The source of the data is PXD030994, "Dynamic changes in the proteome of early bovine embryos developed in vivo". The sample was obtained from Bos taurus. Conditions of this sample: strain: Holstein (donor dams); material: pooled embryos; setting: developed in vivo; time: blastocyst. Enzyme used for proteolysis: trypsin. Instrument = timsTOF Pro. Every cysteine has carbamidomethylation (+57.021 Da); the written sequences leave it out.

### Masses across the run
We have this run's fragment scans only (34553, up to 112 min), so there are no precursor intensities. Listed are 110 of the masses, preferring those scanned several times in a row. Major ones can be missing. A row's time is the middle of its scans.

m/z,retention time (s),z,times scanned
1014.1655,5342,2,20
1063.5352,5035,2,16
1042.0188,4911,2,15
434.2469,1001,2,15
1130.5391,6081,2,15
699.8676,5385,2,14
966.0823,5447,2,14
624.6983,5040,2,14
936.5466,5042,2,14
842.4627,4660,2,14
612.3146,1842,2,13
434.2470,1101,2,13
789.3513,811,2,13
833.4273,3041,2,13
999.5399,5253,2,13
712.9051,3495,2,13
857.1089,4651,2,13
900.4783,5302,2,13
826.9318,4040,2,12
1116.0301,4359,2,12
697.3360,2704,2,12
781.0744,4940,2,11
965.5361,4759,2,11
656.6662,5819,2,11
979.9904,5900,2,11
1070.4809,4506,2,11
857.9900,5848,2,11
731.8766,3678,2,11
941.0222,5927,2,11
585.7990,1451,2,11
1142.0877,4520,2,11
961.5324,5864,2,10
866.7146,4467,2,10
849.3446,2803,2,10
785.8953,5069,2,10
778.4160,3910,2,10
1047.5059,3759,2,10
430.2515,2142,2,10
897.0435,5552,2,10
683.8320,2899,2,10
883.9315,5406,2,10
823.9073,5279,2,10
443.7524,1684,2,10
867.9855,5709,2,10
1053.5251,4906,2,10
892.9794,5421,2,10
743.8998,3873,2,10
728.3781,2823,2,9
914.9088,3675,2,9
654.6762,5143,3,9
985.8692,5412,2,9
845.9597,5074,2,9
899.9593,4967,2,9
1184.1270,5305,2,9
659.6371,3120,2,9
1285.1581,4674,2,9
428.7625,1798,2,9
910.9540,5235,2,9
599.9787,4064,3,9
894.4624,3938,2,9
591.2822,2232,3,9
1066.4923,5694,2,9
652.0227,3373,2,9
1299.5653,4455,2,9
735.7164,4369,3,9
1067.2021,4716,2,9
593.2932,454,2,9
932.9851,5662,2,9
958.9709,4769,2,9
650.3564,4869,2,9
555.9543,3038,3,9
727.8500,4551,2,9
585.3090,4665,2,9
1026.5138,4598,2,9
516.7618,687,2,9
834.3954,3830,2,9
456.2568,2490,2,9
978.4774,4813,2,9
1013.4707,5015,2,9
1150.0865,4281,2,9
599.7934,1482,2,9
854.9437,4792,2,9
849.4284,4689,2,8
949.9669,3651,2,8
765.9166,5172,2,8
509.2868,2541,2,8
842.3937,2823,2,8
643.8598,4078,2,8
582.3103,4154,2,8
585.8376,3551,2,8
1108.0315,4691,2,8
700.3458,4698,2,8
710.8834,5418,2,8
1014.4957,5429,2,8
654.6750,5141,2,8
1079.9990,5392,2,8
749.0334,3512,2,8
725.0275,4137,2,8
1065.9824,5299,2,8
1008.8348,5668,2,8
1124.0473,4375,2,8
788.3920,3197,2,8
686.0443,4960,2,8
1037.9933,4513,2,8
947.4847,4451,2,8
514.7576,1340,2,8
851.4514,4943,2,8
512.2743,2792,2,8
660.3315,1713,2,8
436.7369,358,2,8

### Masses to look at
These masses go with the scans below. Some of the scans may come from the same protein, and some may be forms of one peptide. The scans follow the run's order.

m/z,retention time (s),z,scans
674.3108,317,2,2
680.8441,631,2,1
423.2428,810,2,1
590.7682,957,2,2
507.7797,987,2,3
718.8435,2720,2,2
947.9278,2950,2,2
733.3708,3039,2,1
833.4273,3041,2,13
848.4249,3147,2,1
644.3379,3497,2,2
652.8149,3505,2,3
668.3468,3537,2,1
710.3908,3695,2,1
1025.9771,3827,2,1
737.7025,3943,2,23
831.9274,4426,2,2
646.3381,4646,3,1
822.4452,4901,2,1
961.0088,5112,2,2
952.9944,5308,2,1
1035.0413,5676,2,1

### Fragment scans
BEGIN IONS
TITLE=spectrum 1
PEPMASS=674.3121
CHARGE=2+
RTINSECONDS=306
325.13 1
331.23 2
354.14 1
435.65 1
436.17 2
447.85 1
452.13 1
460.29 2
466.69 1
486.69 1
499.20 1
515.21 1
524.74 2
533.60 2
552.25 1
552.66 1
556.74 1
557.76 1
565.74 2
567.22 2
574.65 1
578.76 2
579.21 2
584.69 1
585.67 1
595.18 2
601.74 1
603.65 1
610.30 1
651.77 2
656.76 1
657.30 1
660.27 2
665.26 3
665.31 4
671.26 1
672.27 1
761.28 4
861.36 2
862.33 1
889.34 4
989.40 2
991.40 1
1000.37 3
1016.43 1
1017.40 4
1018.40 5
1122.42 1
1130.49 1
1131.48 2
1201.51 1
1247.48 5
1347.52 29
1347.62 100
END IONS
Assigned peaks: 331.23 y3, 436.17 b8-H2O++, 499.20 b4-H2O, 556.74 b10-H2O++, 565.74 b10++, 665.31 parent-H2O++, 761.28 b6, 889.34 b8, 989.40 a9, 1000.37 b9-NH3, 1017.40 b9, 1130.49 b10, 1201.51 b11, 1347.62 parent
Proposed peptide: EACREDGAQIAK
Estimated confidence: 0.90
Not ruled out: nothing close
From: Hyaluronan and proteoglycan link protein 3 (HAPLN3, A5PK97)

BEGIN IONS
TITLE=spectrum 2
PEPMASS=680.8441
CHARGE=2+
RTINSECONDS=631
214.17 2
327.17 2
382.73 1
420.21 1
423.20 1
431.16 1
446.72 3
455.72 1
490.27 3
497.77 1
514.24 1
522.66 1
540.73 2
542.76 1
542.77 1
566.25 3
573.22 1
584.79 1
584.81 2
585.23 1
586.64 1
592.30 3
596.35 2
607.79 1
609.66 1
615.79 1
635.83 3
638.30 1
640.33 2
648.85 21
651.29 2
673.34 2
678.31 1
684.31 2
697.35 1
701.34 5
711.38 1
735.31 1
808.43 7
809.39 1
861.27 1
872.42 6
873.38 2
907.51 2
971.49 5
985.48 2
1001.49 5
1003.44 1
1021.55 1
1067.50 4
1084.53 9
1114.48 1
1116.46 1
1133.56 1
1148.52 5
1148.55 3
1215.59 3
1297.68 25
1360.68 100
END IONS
Assigned peaks: 566.25 y10-NH3++, 596.35 b6-CH4SO, 607.79 b11++, 615.79 y11-NH3++, 648.85 parent-CH4SO++, 684.31 y6-NH3, 701.34 y6, 808.43 b8-CH4SO, 872.42 b8, 971.49 b9, 1001.49 y9, 1084.53 y10-CH4SO, 1148.55 y10, 1360.68 parent
Proposed peptide: LVM[Oxidation]GSRPDVNEK
Estimated confidence: 0.90
Not ruled out: nothing close
From: alkaline phosphatase (LOC516378, E1BJE3)

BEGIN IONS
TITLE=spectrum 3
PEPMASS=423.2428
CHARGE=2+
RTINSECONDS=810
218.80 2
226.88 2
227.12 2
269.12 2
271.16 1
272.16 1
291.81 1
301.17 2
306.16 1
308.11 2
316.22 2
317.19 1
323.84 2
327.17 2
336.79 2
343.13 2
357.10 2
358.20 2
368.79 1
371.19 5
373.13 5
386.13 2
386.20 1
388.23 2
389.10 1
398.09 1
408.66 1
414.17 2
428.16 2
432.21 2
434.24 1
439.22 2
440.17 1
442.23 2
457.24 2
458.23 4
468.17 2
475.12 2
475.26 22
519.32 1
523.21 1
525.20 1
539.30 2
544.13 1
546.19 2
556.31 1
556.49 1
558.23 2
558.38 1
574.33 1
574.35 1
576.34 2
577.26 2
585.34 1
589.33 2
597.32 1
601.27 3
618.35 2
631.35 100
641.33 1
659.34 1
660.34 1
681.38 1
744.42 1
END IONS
Assigned peaks: 272.16 b3, 317.19 y3, 371.19 y4-NH3, 388.23 y4, 457.24 y5-H2O, 458.23 y5-NH3, 475.26 y5, 556.31 y6-H2O, 574.33 y6, 631.35 y7, 744.42 y8
Proposed peptide: TIGVSAAAR
Estimated confidence: 0.99
Not ruled out: nothing close
From: a variant or close relative of alkaline phosphatase (LOC516378, E1BJE3)

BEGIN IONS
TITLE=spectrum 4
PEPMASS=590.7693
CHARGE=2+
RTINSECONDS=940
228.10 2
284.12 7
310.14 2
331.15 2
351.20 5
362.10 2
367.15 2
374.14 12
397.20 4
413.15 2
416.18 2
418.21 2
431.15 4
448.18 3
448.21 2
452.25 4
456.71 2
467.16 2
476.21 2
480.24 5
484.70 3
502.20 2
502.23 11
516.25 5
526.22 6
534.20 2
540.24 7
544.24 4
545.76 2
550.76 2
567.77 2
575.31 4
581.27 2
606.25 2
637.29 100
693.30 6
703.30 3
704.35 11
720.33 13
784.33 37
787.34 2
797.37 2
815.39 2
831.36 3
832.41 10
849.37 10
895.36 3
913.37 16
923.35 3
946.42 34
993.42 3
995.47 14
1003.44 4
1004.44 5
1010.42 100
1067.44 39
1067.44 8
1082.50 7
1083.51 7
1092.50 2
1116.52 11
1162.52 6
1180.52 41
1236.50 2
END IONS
Assigned peaks: 284.12 internal GPE, 310.14 y5-H2O++, 374.14 internal PEM[Oxidation], 397.20 b4, 431.15 internal GPEM[Oxidation], 448.18 y7-H2O++, 480.24 b5-CH4SO, 516.25 a5, 526.22 b5-H2O, 540.24 y4, 544.24 b5, 637.29 y5, 720.33 y6-CH4SO, 784.33 y6, 849.37 y7-CH4SO, 895.36 y7-H2O, 913.37 y7, 946.42 y8-CH4SO, 1003.44 y9-CH4SO, 1010.42 y8, 1067.44 y9, 1180.52 parent
Proposed peptide: IGPEM[Oxidation]PTM[Dioxidation]TR
Estimated confidence: 0.85
Not ruled out: none of these (prob. 0.15)
From: Oviduct-specific glycoprotein (OVGP1, Q28042)

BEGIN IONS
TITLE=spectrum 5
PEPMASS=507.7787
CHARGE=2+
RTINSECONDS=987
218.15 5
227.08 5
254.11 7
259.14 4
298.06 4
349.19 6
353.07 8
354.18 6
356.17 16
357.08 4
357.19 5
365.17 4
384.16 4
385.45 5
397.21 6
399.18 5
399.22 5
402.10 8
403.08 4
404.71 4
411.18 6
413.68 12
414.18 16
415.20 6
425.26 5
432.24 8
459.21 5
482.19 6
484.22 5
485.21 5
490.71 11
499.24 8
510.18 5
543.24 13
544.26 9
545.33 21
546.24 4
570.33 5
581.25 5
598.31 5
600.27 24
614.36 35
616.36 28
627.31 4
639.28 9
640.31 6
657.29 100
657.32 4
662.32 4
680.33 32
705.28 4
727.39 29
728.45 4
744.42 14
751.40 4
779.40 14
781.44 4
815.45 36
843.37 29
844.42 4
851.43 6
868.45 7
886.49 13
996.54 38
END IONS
Assigned peaks: 218.15 y2, 254.11 b3-NH3, 399.22 y8-H2O++, 432.24 y4, 545.33 y5, 616.36 y6, 680.33 b7-H2O, 727.39 y7-NH3, 744.42 y7, 779.40 b8-H2O, 815.45 y8, 851.43 b9-NH3, 868.45 b9, 886.49 y9
Proposed peptide: QAAQALDVAK
Estimated confidence: 0.99
Not ruled out: nothing close
From: alkaline phosphatase (LOC516378, E1BJE3)

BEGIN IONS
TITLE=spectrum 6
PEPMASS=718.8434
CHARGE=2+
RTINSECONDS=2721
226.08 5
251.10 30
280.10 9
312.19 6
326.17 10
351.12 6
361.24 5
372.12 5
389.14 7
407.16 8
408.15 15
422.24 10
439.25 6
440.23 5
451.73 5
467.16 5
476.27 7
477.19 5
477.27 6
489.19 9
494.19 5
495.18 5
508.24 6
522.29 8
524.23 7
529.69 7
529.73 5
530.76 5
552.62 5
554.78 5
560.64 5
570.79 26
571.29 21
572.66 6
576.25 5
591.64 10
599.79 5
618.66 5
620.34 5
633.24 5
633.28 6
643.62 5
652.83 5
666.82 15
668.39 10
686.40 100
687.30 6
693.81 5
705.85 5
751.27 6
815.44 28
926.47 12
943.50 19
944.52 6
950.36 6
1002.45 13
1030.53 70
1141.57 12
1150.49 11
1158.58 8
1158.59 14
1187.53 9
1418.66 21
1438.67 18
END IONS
Assigned peaks: 251.10 a2, 326.17 internal PLD, 361.24 y3, 389.14 b3-H2O, 407.16 b3, 476.27 y4, 494.19 b4, 570.79 y10-H2O++, 571.29 y10-NH3++, 652.83 y11-NH3++, 668.39 y6-H2O, 686.40 y6, 751.27 b6, 815.44 y7, 926.47 y8-NH3, 943.50 y8, 1030.53 y9, 1141.57 y10-NH3, 1158.59 y10
Proposed peptide: DYQSQEPLDLTK
Estimated confidence: 0.99
Not ruled out: nothing close
From: Cordon-bleu WH2 repeat protein like 1 (COBLL1, A0A3Q1NNE9)

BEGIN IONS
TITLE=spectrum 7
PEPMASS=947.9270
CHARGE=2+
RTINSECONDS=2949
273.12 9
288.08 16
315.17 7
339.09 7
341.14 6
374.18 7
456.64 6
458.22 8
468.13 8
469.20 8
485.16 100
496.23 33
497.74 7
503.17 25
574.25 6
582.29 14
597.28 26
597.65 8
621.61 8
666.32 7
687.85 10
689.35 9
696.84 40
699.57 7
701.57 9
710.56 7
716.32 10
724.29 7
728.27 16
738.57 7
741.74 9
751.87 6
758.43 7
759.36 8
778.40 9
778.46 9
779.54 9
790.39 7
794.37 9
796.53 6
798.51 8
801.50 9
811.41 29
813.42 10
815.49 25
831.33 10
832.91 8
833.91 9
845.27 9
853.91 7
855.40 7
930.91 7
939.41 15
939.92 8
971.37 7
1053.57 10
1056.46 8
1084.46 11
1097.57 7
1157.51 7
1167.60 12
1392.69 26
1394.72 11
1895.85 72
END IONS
Assigned peaks: 273.12 internal GSQ, 288.08 b3, 341.14 internal PQD, 458.22 internal DQIT, 469.20 internal QPQD, 485.16 b5-H2O, 496.23 y4, 503.17 b5, 582.29 internal PQDQI, 597.28 y5, 687.85 y12-H2O++, 696.84 y12++, 728.27 b7, 751.87 y13-H2O++, 811.41 y7, 832.91 y15++, 939.41 parent-NH3++, 971.37 b9, 1084.46 b10, 1167.60 y10, 1392.69 y12
Proposed peptide: DDGSQPQDQITITGYEK
Estimated confidence: 0.99
Not ruled out: nothing close
From: Vigilin (HDLBP, A0A3Q1NND0)

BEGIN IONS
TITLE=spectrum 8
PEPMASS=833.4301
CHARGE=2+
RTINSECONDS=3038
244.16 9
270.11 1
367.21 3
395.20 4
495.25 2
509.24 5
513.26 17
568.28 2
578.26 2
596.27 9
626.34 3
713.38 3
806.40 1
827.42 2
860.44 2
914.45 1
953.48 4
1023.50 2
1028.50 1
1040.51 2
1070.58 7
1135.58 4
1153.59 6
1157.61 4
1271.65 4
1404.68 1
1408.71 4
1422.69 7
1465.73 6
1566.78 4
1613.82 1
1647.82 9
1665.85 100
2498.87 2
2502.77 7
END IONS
Assigned peaks: 244.16 y2, 270.11 internal PGD, 367.21 a4, 395.20 b4, 495.25 y5-H2O, 509.24 b5, 513.26 y5, 568.28 a6, 578.26 b6-H2O, 596.27 b6, 626.34 y6, 713.38 y7, 806.40 b8, 860.44 y8, 953.48 b9, 1040.51 b10, 1070.58 y10, 1135.58 b11-H2O, 1153.59 b11, 1157.61 y11, 1271.65 y12, 1404.68 b14-H2O, 1408.71 y13, 1422.69 b14, 1465.73 y14, 1566.78 y15, 1665.85 parent
Proposed peptide: VTGHNSPLFSLPGDPK
Estimated confidence: 0.99
Not ruled out: nothing close
From: Oviduct-specific glycoprotein (OVGP1, Q28042)

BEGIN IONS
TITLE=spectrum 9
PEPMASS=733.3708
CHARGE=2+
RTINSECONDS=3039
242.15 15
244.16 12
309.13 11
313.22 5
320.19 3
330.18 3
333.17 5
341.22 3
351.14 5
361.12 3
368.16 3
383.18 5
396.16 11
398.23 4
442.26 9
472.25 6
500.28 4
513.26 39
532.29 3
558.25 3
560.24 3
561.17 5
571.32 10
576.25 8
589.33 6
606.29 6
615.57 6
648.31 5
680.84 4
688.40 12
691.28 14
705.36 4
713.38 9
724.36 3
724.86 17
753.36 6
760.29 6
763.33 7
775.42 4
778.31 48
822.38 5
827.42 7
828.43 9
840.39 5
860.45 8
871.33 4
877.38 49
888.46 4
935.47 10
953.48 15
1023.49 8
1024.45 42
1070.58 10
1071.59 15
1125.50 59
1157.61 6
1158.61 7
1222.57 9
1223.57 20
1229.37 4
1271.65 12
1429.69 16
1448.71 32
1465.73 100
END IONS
Relative to scan 8, the neutral mass is about 200.12 Da lighter. Recurring here: that scan's y2, y5, y7, y8, y10, y11 and y12. Moved by the same mass: that scan's b5 to 309.13 (b3 here), b6 to 396.16 (b4 here), b8 to 606.29 (b6 here), b9 to 753.36 (b7 here), b10 to 840.39 (b8 here).
Assigned peaks: 244.16 y2, 309.13 b3, 368.16 a4, 396.16 b4, 513.26 y5, 606.29 b6, 713.38 y7, 724.36 parent-H2O++, 724.86 parent-NH3++, 753.36 b7, 822.38 b8-H2O, 840.39 b8, 860.45 y8, 935.47 b9-H2O, 953.48 b9, 1070.58 y10, 1157.61 y11, 1158.61 y11 M+1, 1222.57 b12, 1271.65 y12, 1465.73 parent
Proposed peptide: GHNSPLFSLPGDPK
Estimated confidence: 0.99
Not ruled out: nothing close
From: Oviduct-specific glycoprotein (OVGP1, Q28042)

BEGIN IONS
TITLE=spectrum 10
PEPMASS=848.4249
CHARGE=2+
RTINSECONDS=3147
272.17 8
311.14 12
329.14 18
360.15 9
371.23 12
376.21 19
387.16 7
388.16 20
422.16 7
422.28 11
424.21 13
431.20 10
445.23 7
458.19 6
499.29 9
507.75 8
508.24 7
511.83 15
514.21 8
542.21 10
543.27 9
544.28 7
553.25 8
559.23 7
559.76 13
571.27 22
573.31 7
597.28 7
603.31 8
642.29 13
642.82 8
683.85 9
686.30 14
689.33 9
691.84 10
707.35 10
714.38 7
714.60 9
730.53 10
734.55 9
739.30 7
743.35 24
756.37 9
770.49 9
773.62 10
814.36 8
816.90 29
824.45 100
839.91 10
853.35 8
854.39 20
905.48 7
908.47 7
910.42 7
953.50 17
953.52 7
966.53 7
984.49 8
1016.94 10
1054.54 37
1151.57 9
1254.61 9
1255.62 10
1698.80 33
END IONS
Assigned peaks: 272.17 y2, 329.14 internal GAEA, 371.23 y3, 424.21 b5-H2O, 499.29 y4, 543.27 a6, 553.25 b6-H2O, 571.27 b6, 642.29 b7, 691.84 y13++, 743.35 b8, 756.37 y14++, 824.45 y7, 839.91 parent-NH3++, 854.39 b9-H2O, 953.50 y8, 1054.54 y9, 1254.61 y11, 1255.62 y11 M+1
Proposed peptide: ALEGAEATEPDLQVPR
Estimated confidence: 0.99
Not ruled out: nothing close
From: Surfeit locus protein 6 (SURF6, Q0VCY3)

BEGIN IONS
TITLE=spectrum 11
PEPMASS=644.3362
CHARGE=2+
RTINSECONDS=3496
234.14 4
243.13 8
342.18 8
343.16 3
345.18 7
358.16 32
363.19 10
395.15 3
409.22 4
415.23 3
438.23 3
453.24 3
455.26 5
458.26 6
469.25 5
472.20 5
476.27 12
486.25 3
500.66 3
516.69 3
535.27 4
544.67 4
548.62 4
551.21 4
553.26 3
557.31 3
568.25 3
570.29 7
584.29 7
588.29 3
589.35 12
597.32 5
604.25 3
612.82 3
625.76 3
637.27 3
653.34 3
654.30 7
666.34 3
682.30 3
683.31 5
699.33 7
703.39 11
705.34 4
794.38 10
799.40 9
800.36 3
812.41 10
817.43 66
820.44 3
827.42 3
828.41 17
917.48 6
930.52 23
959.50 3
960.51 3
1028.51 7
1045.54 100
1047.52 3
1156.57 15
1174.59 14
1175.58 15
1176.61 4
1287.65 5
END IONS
Assigned peaks: 234.14 y2, 243.13 b2, 342.18 internal INN, 343.16 internal DIN, 345.18 y3-H2O, 358.16 b3, 363.19 y3, 409.22 y7++, 453.24 b4-H2O, 455.26 internal INNI, 458.26 y4-H2O, 472.20 internal EDIN, 476.27 y4, 568.25 b5-NH3, 589.35 y5, 682.30 b6-NH3, 699.33 b6, 703.39 y6, 812.41 b7, 817.43 y7, 930.52 y8, 1028.51 y9-NH3, 1045.54 y9, 1156.57 y10-H2O, 1174.59 y10, 1175.58 y10 M+1
Proposed peptide: LEDINNILESK
Estimated confidence: 0.99
Not ruled out: nothing close
From: Cordon-bleu WH2 repeat protein like 1 (COBLL1, A0A3Q1NNE9)

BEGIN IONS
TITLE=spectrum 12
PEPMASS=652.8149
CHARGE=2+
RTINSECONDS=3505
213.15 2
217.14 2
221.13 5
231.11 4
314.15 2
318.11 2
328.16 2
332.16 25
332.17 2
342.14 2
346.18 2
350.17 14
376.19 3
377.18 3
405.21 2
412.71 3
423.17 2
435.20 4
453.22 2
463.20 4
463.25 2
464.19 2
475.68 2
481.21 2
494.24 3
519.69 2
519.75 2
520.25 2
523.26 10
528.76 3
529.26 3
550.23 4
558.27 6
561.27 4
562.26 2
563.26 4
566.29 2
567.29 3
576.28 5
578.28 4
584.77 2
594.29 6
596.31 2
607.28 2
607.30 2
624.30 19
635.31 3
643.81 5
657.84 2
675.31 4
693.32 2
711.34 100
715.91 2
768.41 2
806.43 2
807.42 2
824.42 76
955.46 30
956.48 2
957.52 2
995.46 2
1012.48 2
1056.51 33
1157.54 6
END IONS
Assigned peaks: 221.13 a2, 231.11 b2-H2O, 332.16 b3-H2O, 350.17 b3, 376.19 y3, 412.71 y7++, 463.20 b4-H2O, 481.21 b4, 519.75 y9-H2O++, 520.25 y9-NH3++, 523.26 y4, 528.76 y9++, 529.26 y9++ M+1, 566.29 a5, 576.28 b5-H2O, 594.29 b5, 607.28 y5-NH3, 624.30 y5, 643.81 parent-H2O++, 693.32 y6-H2O, 711.34 y6, 824.42 y7, 955.46 y8, 1056.51 y9, 1157.54 y10
Proposed peptide: FTTMLSTFSNR
Estimated confidence: 0.99
Not ruled out: nothing close
From: Oviduct-specific glycoprotein (OVGP1, Q28042)

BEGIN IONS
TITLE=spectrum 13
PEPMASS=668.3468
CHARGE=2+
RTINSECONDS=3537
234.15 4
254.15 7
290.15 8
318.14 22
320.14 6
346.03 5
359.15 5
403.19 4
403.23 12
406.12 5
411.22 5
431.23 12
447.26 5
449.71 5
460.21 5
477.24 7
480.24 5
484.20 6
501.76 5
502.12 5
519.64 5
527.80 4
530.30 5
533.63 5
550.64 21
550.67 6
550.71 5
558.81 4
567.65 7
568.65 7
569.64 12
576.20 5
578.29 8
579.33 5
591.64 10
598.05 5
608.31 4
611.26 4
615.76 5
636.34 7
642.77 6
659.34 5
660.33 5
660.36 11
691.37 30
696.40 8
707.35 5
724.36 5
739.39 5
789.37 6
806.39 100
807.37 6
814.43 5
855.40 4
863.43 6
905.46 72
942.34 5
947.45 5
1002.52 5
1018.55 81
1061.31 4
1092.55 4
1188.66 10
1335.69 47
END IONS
Assigned peaks: 254.15 b3-CH4SO, 290.15 a3, 318.14 b3, 403.23 a4, 431.23 b4, 460.21 y4-NH3, 477.24 y4, 530.30 b5, 578.29 y5, 636.34 parent-CH4SO++, 659.34 parent-H2O++, 691.37 y6, 789.37 y7-NH3, 806.39 y7, 905.46 y8, 1018.55 y9, 1188.66 y11, 1335.69 parent
Proposed peptide: M[Oxidation]GLLVDLTNTSR
Estimated confidence: 0.99
Not ruled out: nothing close
From: mRNA-capping enzyme (RNGTT, A0A3Q1MIQ1)

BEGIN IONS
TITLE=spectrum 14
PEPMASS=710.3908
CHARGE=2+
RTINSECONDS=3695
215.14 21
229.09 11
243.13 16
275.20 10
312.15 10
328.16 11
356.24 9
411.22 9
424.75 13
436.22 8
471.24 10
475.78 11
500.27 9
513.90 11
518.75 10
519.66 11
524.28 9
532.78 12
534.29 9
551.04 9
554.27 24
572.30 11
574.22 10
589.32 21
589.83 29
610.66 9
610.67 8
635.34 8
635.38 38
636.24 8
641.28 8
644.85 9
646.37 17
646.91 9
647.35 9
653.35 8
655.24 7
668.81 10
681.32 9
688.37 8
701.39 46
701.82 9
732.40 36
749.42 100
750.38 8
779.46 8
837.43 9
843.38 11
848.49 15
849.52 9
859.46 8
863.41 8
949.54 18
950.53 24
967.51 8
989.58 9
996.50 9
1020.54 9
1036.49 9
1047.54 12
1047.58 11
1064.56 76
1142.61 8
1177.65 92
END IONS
Assigned peaks: 215.14 a2, 243.13 b2, 275.20 y2, 328.16 internal VNN, 424.75 y7++, 471.24 b4, 524.28 y9-NH3++, 532.78 y9++, 554.27 b5-H2O, 572.30 b5, 589.32 y10++, 589.83 y10++ M+1, 635.38 y5, 653.35 b6-H2O, 701.39 parent-H2O++, 732.40 y6-NH3, 749.42 y6, 848.49 y7, 949.54 y8, 1047.54 y9-NH3, 1064.56 y9, 1177.65 y10
Proposed peptide: ELLDTVNNVFKK
Estimated confidence: 0.99
Not ruled out: nothing close
From: Programmed cell death protein 10 (PDCD10, Q0VCQ6)

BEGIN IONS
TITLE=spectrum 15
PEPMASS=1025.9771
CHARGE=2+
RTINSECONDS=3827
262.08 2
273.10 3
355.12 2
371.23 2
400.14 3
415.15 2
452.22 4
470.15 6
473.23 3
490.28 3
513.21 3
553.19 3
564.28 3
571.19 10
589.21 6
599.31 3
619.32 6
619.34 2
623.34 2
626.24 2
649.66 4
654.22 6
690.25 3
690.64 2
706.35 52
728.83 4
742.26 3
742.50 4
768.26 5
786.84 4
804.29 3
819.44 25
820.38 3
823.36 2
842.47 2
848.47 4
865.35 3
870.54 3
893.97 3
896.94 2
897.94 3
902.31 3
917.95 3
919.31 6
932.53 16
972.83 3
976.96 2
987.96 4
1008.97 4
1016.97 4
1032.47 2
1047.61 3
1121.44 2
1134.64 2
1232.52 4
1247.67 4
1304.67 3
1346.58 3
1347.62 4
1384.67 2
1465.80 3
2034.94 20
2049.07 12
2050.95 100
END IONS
Assigned peaks: 355.12 b3-H2O, 371.23 y3-H2O, 470.15 b4-H2O, 490.28 y4, 571.19 b5-H2O, 589.21 b5, 619.32 y5, 690.25 b6, 706.35 y6, 804.29 b7, 819.44 y7, 896.94 y16++, 902.31 b8-NH3, 919.31 b8, 932.53 y8, 1016.97 parent-H2O++, 1232.52 b11, 1247.67 y11, 2050.95 parent
Proposed peptide: EENDTTNDSLIISETELK
Estimated confidence: 0.99
Not ruled out: nothing close
From: Telomere-associated protein RIF1 (RIF1, E1BCK1)

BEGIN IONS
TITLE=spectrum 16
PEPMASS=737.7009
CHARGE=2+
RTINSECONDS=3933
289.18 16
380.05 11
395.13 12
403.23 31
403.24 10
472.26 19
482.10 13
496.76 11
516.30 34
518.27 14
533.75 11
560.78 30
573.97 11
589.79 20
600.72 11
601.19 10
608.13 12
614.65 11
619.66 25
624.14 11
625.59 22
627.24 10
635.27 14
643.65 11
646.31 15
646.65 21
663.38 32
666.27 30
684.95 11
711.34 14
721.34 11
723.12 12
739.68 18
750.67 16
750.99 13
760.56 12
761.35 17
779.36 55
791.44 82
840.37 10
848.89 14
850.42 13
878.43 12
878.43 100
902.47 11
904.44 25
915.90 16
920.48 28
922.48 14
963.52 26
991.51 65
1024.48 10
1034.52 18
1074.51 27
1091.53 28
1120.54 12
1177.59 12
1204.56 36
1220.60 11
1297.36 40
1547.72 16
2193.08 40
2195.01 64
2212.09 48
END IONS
Assigned peaks: nothing assigned
Proposed peptide: no peptide assigned
Several fragments fit a peptide of similar m/z: LGEHNIDVLEGNEQFINAAK, 3+, precursor 737.70. Ions: 403.23 y4, 663.38 y6, 791.44 y7, 1034.52 y9, 1177.59 b11

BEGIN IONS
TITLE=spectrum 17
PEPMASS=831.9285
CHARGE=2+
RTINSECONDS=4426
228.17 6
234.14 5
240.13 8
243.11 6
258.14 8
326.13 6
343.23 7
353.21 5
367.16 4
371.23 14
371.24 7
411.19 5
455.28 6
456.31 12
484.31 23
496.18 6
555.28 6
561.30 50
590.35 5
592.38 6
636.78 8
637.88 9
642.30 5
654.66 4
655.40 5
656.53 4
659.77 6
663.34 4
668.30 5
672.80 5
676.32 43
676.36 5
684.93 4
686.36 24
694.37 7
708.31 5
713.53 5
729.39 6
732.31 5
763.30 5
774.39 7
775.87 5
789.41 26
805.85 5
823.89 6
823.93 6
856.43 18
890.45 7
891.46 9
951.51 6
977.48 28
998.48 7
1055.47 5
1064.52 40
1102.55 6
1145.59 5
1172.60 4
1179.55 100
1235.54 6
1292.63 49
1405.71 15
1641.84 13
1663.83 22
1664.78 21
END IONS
Assigned peaks: 234.14 y2, 240.13 b3-H2O, 258.14 b3, 343.23 a4, 353.21 b4-H2O, 371.23 b4, 455.28 internal LLID, 456.31 a5, 484.31 b5, 561.30 y5, 676.32 y6, 686.36 b7, 789.41 y7, 856.43 b9-H2O, 890.45 y8, 977.48 y9, 1064.52 y10, 1102.55 b11, 1179.55 y11, 1292.63 y12, 1405.71 y13
Proposed peptide: GSLLIDSSTIDPMVSK
Estimated confidence: 0.99
Not ruled out: nothing close
From: 3-hydroxyisobutyrate dehydrogenase, mitochondrial (HIBADH, Q2HJD7)

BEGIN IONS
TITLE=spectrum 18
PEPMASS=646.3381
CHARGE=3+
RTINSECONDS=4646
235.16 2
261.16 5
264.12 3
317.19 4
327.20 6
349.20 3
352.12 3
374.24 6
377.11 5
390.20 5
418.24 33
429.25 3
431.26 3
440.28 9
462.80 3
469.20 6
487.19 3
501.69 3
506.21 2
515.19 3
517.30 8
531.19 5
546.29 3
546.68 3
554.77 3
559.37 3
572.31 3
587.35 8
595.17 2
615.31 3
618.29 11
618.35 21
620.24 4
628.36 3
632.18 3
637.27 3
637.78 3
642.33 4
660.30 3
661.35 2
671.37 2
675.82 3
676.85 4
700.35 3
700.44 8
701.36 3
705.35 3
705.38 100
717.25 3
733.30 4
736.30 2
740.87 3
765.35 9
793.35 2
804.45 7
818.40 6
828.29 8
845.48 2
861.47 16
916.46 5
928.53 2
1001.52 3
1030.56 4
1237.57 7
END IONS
Assigned peaks: 261.16 internal LF, 317.19 y3, 327.20 b3, 374.24 internal ILF, 377.11 internal GDGM[Oxidation], 418.24 y4, 431.26 internal LFLG, 440.28 b4, 517.30 y5, 587.35 b5, 618.35 y6, 675.82 y14++, 700.44 b6, 705.38 y7, 740.87 y15-NH3++, 804.45 y8, 861.47 y9, 1237.57 y13
Proposed peptide: NVILFLGDGM[Oxidation]GVSTVTAAR
Estimated confidence: 0.99
Not ruled out: nothing close
From: alkaline phosphatase (LOC516378, E1BJE3)

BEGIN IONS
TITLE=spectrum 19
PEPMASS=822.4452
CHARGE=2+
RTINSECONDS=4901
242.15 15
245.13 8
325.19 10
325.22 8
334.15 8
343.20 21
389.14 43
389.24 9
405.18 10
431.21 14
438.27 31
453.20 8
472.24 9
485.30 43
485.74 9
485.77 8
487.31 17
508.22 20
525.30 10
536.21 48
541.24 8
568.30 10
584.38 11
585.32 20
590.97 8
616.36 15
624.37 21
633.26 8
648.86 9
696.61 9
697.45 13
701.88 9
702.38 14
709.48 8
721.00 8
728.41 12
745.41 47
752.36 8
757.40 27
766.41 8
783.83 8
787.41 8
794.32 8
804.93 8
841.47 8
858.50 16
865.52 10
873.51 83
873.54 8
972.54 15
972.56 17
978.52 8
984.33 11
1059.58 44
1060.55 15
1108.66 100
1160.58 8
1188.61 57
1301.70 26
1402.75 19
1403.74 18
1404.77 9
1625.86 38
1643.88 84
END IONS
Assigned peaks: 242.15 b2, 325.19 b3-H2O, 343.20 b3, 389.24 y3, 438.27 b4-H2O, 472.24 internal QTLE, 485.30 y4-NH3, 568.30 b5-NH3, 585.32 b5, 616.36 y5, 701.88 y12++, 702.38 y12++ M+1, 728.41 y6-NH3, 745.41 y6, 757.40 y13-NH3++, 841.47 y7-NH3, 858.50 y7, 972.54 y8, 1059.58 y9, 1188.61 y10, 1301.70 y11, 1402.75 y12, 1643.88 parent
Proposed peptide: IQTLESNLENLLTR
Estimated confidence: 0.99
Not ruled out: nothing close
From: TBC1 domain family member 4 (TBC1D4, E1BPA1)
Looks chimeric with: AAMDFPGASVIVPQLK, 2+, precursor 822.44. Ions: 389.14 b4, 536.21 b5, 584.38 y5, 633.26 b6, 697.45 y6, 1108.66 y11

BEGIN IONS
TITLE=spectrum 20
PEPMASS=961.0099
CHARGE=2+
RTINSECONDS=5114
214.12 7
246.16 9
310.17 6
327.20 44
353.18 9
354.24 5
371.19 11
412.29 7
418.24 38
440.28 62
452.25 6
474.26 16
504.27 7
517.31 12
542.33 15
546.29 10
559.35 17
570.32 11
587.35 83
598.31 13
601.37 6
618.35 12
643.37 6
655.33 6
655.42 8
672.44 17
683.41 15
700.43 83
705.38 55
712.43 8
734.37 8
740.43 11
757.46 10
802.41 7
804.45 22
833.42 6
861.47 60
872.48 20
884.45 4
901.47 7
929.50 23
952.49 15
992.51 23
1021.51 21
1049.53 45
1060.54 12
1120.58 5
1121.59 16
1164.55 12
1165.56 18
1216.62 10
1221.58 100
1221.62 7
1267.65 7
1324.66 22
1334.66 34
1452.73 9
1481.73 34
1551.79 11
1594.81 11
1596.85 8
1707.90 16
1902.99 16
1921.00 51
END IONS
Against scan 18, the neutral mass is about 15.99 Da lighter. The peaks in common include that scan's b5, b6, y4, y5, y6, y7, y8 and y9. Shifted by that mass: scan 18's y13 to 1221.58.
Assigned peaks: 214.12 b2, 246.16 y2, 327.20 b3, 412.29 a4, 418.24 y4, 440.28 b4, 517.31 y5, 559.35 a5, 570.32 b5-NH3, 587.35 b5, 618.35 y6, 672.44 a6, 683.41 b6-NH3, 700.43 b6, 705.38 y7, 740.43 b7-NH3, 757.46 b7, 804.45 y8, 861.47 y9, 872.48 b8, 929.50 b9, 952.49 parent-NH3++, 992.51 y10, 1049.53 y11, 1060.54 b10, 1164.55 y12, 1216.62 b12, 1221.58 y13, 1334.66 y14, 1481.73 y15, 1594.81 y16, 1707.90 y17, 1921.00 parent
Proposed peptide: NVILFLGDGMGVSTVTAAR
Estimated confidence: 0.99
Not ruled out: nothing close
From: alkaline phosphatase (LOC516378, E1BJE3)

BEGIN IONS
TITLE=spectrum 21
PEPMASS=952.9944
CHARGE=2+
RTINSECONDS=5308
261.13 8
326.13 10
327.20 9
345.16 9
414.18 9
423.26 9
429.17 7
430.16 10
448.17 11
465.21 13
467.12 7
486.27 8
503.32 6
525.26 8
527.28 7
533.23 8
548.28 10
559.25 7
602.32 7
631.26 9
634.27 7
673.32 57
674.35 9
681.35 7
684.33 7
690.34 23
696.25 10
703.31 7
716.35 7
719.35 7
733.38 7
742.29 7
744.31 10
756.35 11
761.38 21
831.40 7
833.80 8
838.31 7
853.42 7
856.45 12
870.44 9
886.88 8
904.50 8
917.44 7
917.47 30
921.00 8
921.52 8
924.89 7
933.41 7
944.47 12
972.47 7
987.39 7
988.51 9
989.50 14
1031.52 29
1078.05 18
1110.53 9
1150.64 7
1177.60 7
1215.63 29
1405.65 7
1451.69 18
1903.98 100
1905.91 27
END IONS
Assigned peaks: 465.21 y4, 525.26 b5-H2O, 673.32 b6-NH3, 674.35 y6-NH3, 690.34 b6, 761.38 b7, 856.45 b8-H2O, 917.47 y8, 944.47 parent-NH3++, 988.51 b9, 1031.52 y9, 1215.63 y11
Proposed peptide: SLIDNFALNPEILCSAK
Estimated confidence: 0.90
Not ruled out: nothing close
From: Telomere-associated protein RIF1 (RIF1, E1BCK1)

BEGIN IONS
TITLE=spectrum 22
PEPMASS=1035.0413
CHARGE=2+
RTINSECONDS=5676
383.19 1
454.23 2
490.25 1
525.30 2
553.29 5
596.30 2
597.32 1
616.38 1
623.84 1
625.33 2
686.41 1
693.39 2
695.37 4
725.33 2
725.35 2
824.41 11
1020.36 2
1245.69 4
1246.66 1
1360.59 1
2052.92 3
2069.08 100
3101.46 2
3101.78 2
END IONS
Assigned peaks: 383.19 b4, 525.30 a6, 553.29 b6, 686.41 y6, 695.37 b8, 824.41 b9, 2069.08 parent
Proposed peptide: VPADGLAAEPDSLFALDVLR
Estimated confidence: 0.90
Not ruled out: nothing close
From: Surfeit locus protein 6 (SURF6, Q0VCY3)

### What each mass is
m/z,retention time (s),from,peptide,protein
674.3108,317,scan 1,EACREDGAQIAK,HAPLN3
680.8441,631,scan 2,LVM[Oxidation]GSRPDVNEK,alkaline phosphatase (E1BJE3)
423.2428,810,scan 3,TIGVSAAAR,a variant or close relative of alkaline phosphatase (E1BJE3)
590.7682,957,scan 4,IGPEM[Oxidation]PTM[Dioxidation]TR,OVGP1
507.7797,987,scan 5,QAAQALDVAK,alkaline phosphatase (E1BJE3)
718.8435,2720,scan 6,DYQSQEPLDLTK,COBLL1
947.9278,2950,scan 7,DDGSQPQDQITITGYEK,HDLBP
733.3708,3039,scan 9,GHNSPLFSLPGDPK,OVGP1
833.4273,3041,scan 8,VTGHNSPLFSLPGDPK,OVGP1
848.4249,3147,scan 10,ALEGAEATEPDLQVPR,SURF6
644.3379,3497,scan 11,LEDINNILESK,COBLL1
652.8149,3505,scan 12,FTTMLSTFSNR,OVGP1
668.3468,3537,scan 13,M[Oxidation]GLLVDLTNTSR,RNGTT
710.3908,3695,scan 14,ELLDTVNNVFKK,PDCD10
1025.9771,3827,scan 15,EENDTTNDSLIISETELK,RIF1
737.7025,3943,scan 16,unknown,-
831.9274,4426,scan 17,GSLLIDSSTIDPMVSK,HIBADH
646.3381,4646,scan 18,NVILFLGDGM[Oxidation]GVSTVTAAR,alkaline phosphatase (E1BJE3)
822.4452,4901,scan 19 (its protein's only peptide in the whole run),IQTLESNLENLLTR,TBC1D4 (rests on one peptide)
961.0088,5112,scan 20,NVILFLGDGMGVSTVTAAR,alkaline phosphatase (E1BJE3)
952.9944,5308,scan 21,SLIDNFALNPEILCSAK,RIF1
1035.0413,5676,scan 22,VPADGLAAEPDSLFALDVLR,SURF6

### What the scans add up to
- Scans 2, 3, 5, 18 and 20: 4 peptides of alkaline phosphatase (LOC516378, E1BJE3) or of its close relatives.
- Scans 4, 8, 9 and 12: 4 peptides of Oviduct-specific glycoprotein (OVGP1, Q28042). These scans cover residues 104-114, 219-234 and 403-412 of its 537 residues.
- Scans 6 and 11: 2 peptides of Cordon-bleu WH2 repeat protein like 1 (COBLL1, A0A3Q1NNE9). These scans cover residues 220-231 and 920-930 of its 1213 residues.
- Scans 10 and 22: 2 peptides of Surfeit locus protein 6 (SURF6, Q0VCY3). These scans cover residues 94-113 and 166-181 of its 353 residues.
- Scans 15 and 21: 2 peptides of Telomere-associated protein RIF1 (RIF1, E1BCK1). These scans cover residues 374-390 and 1871-1888 of its 2540 residues.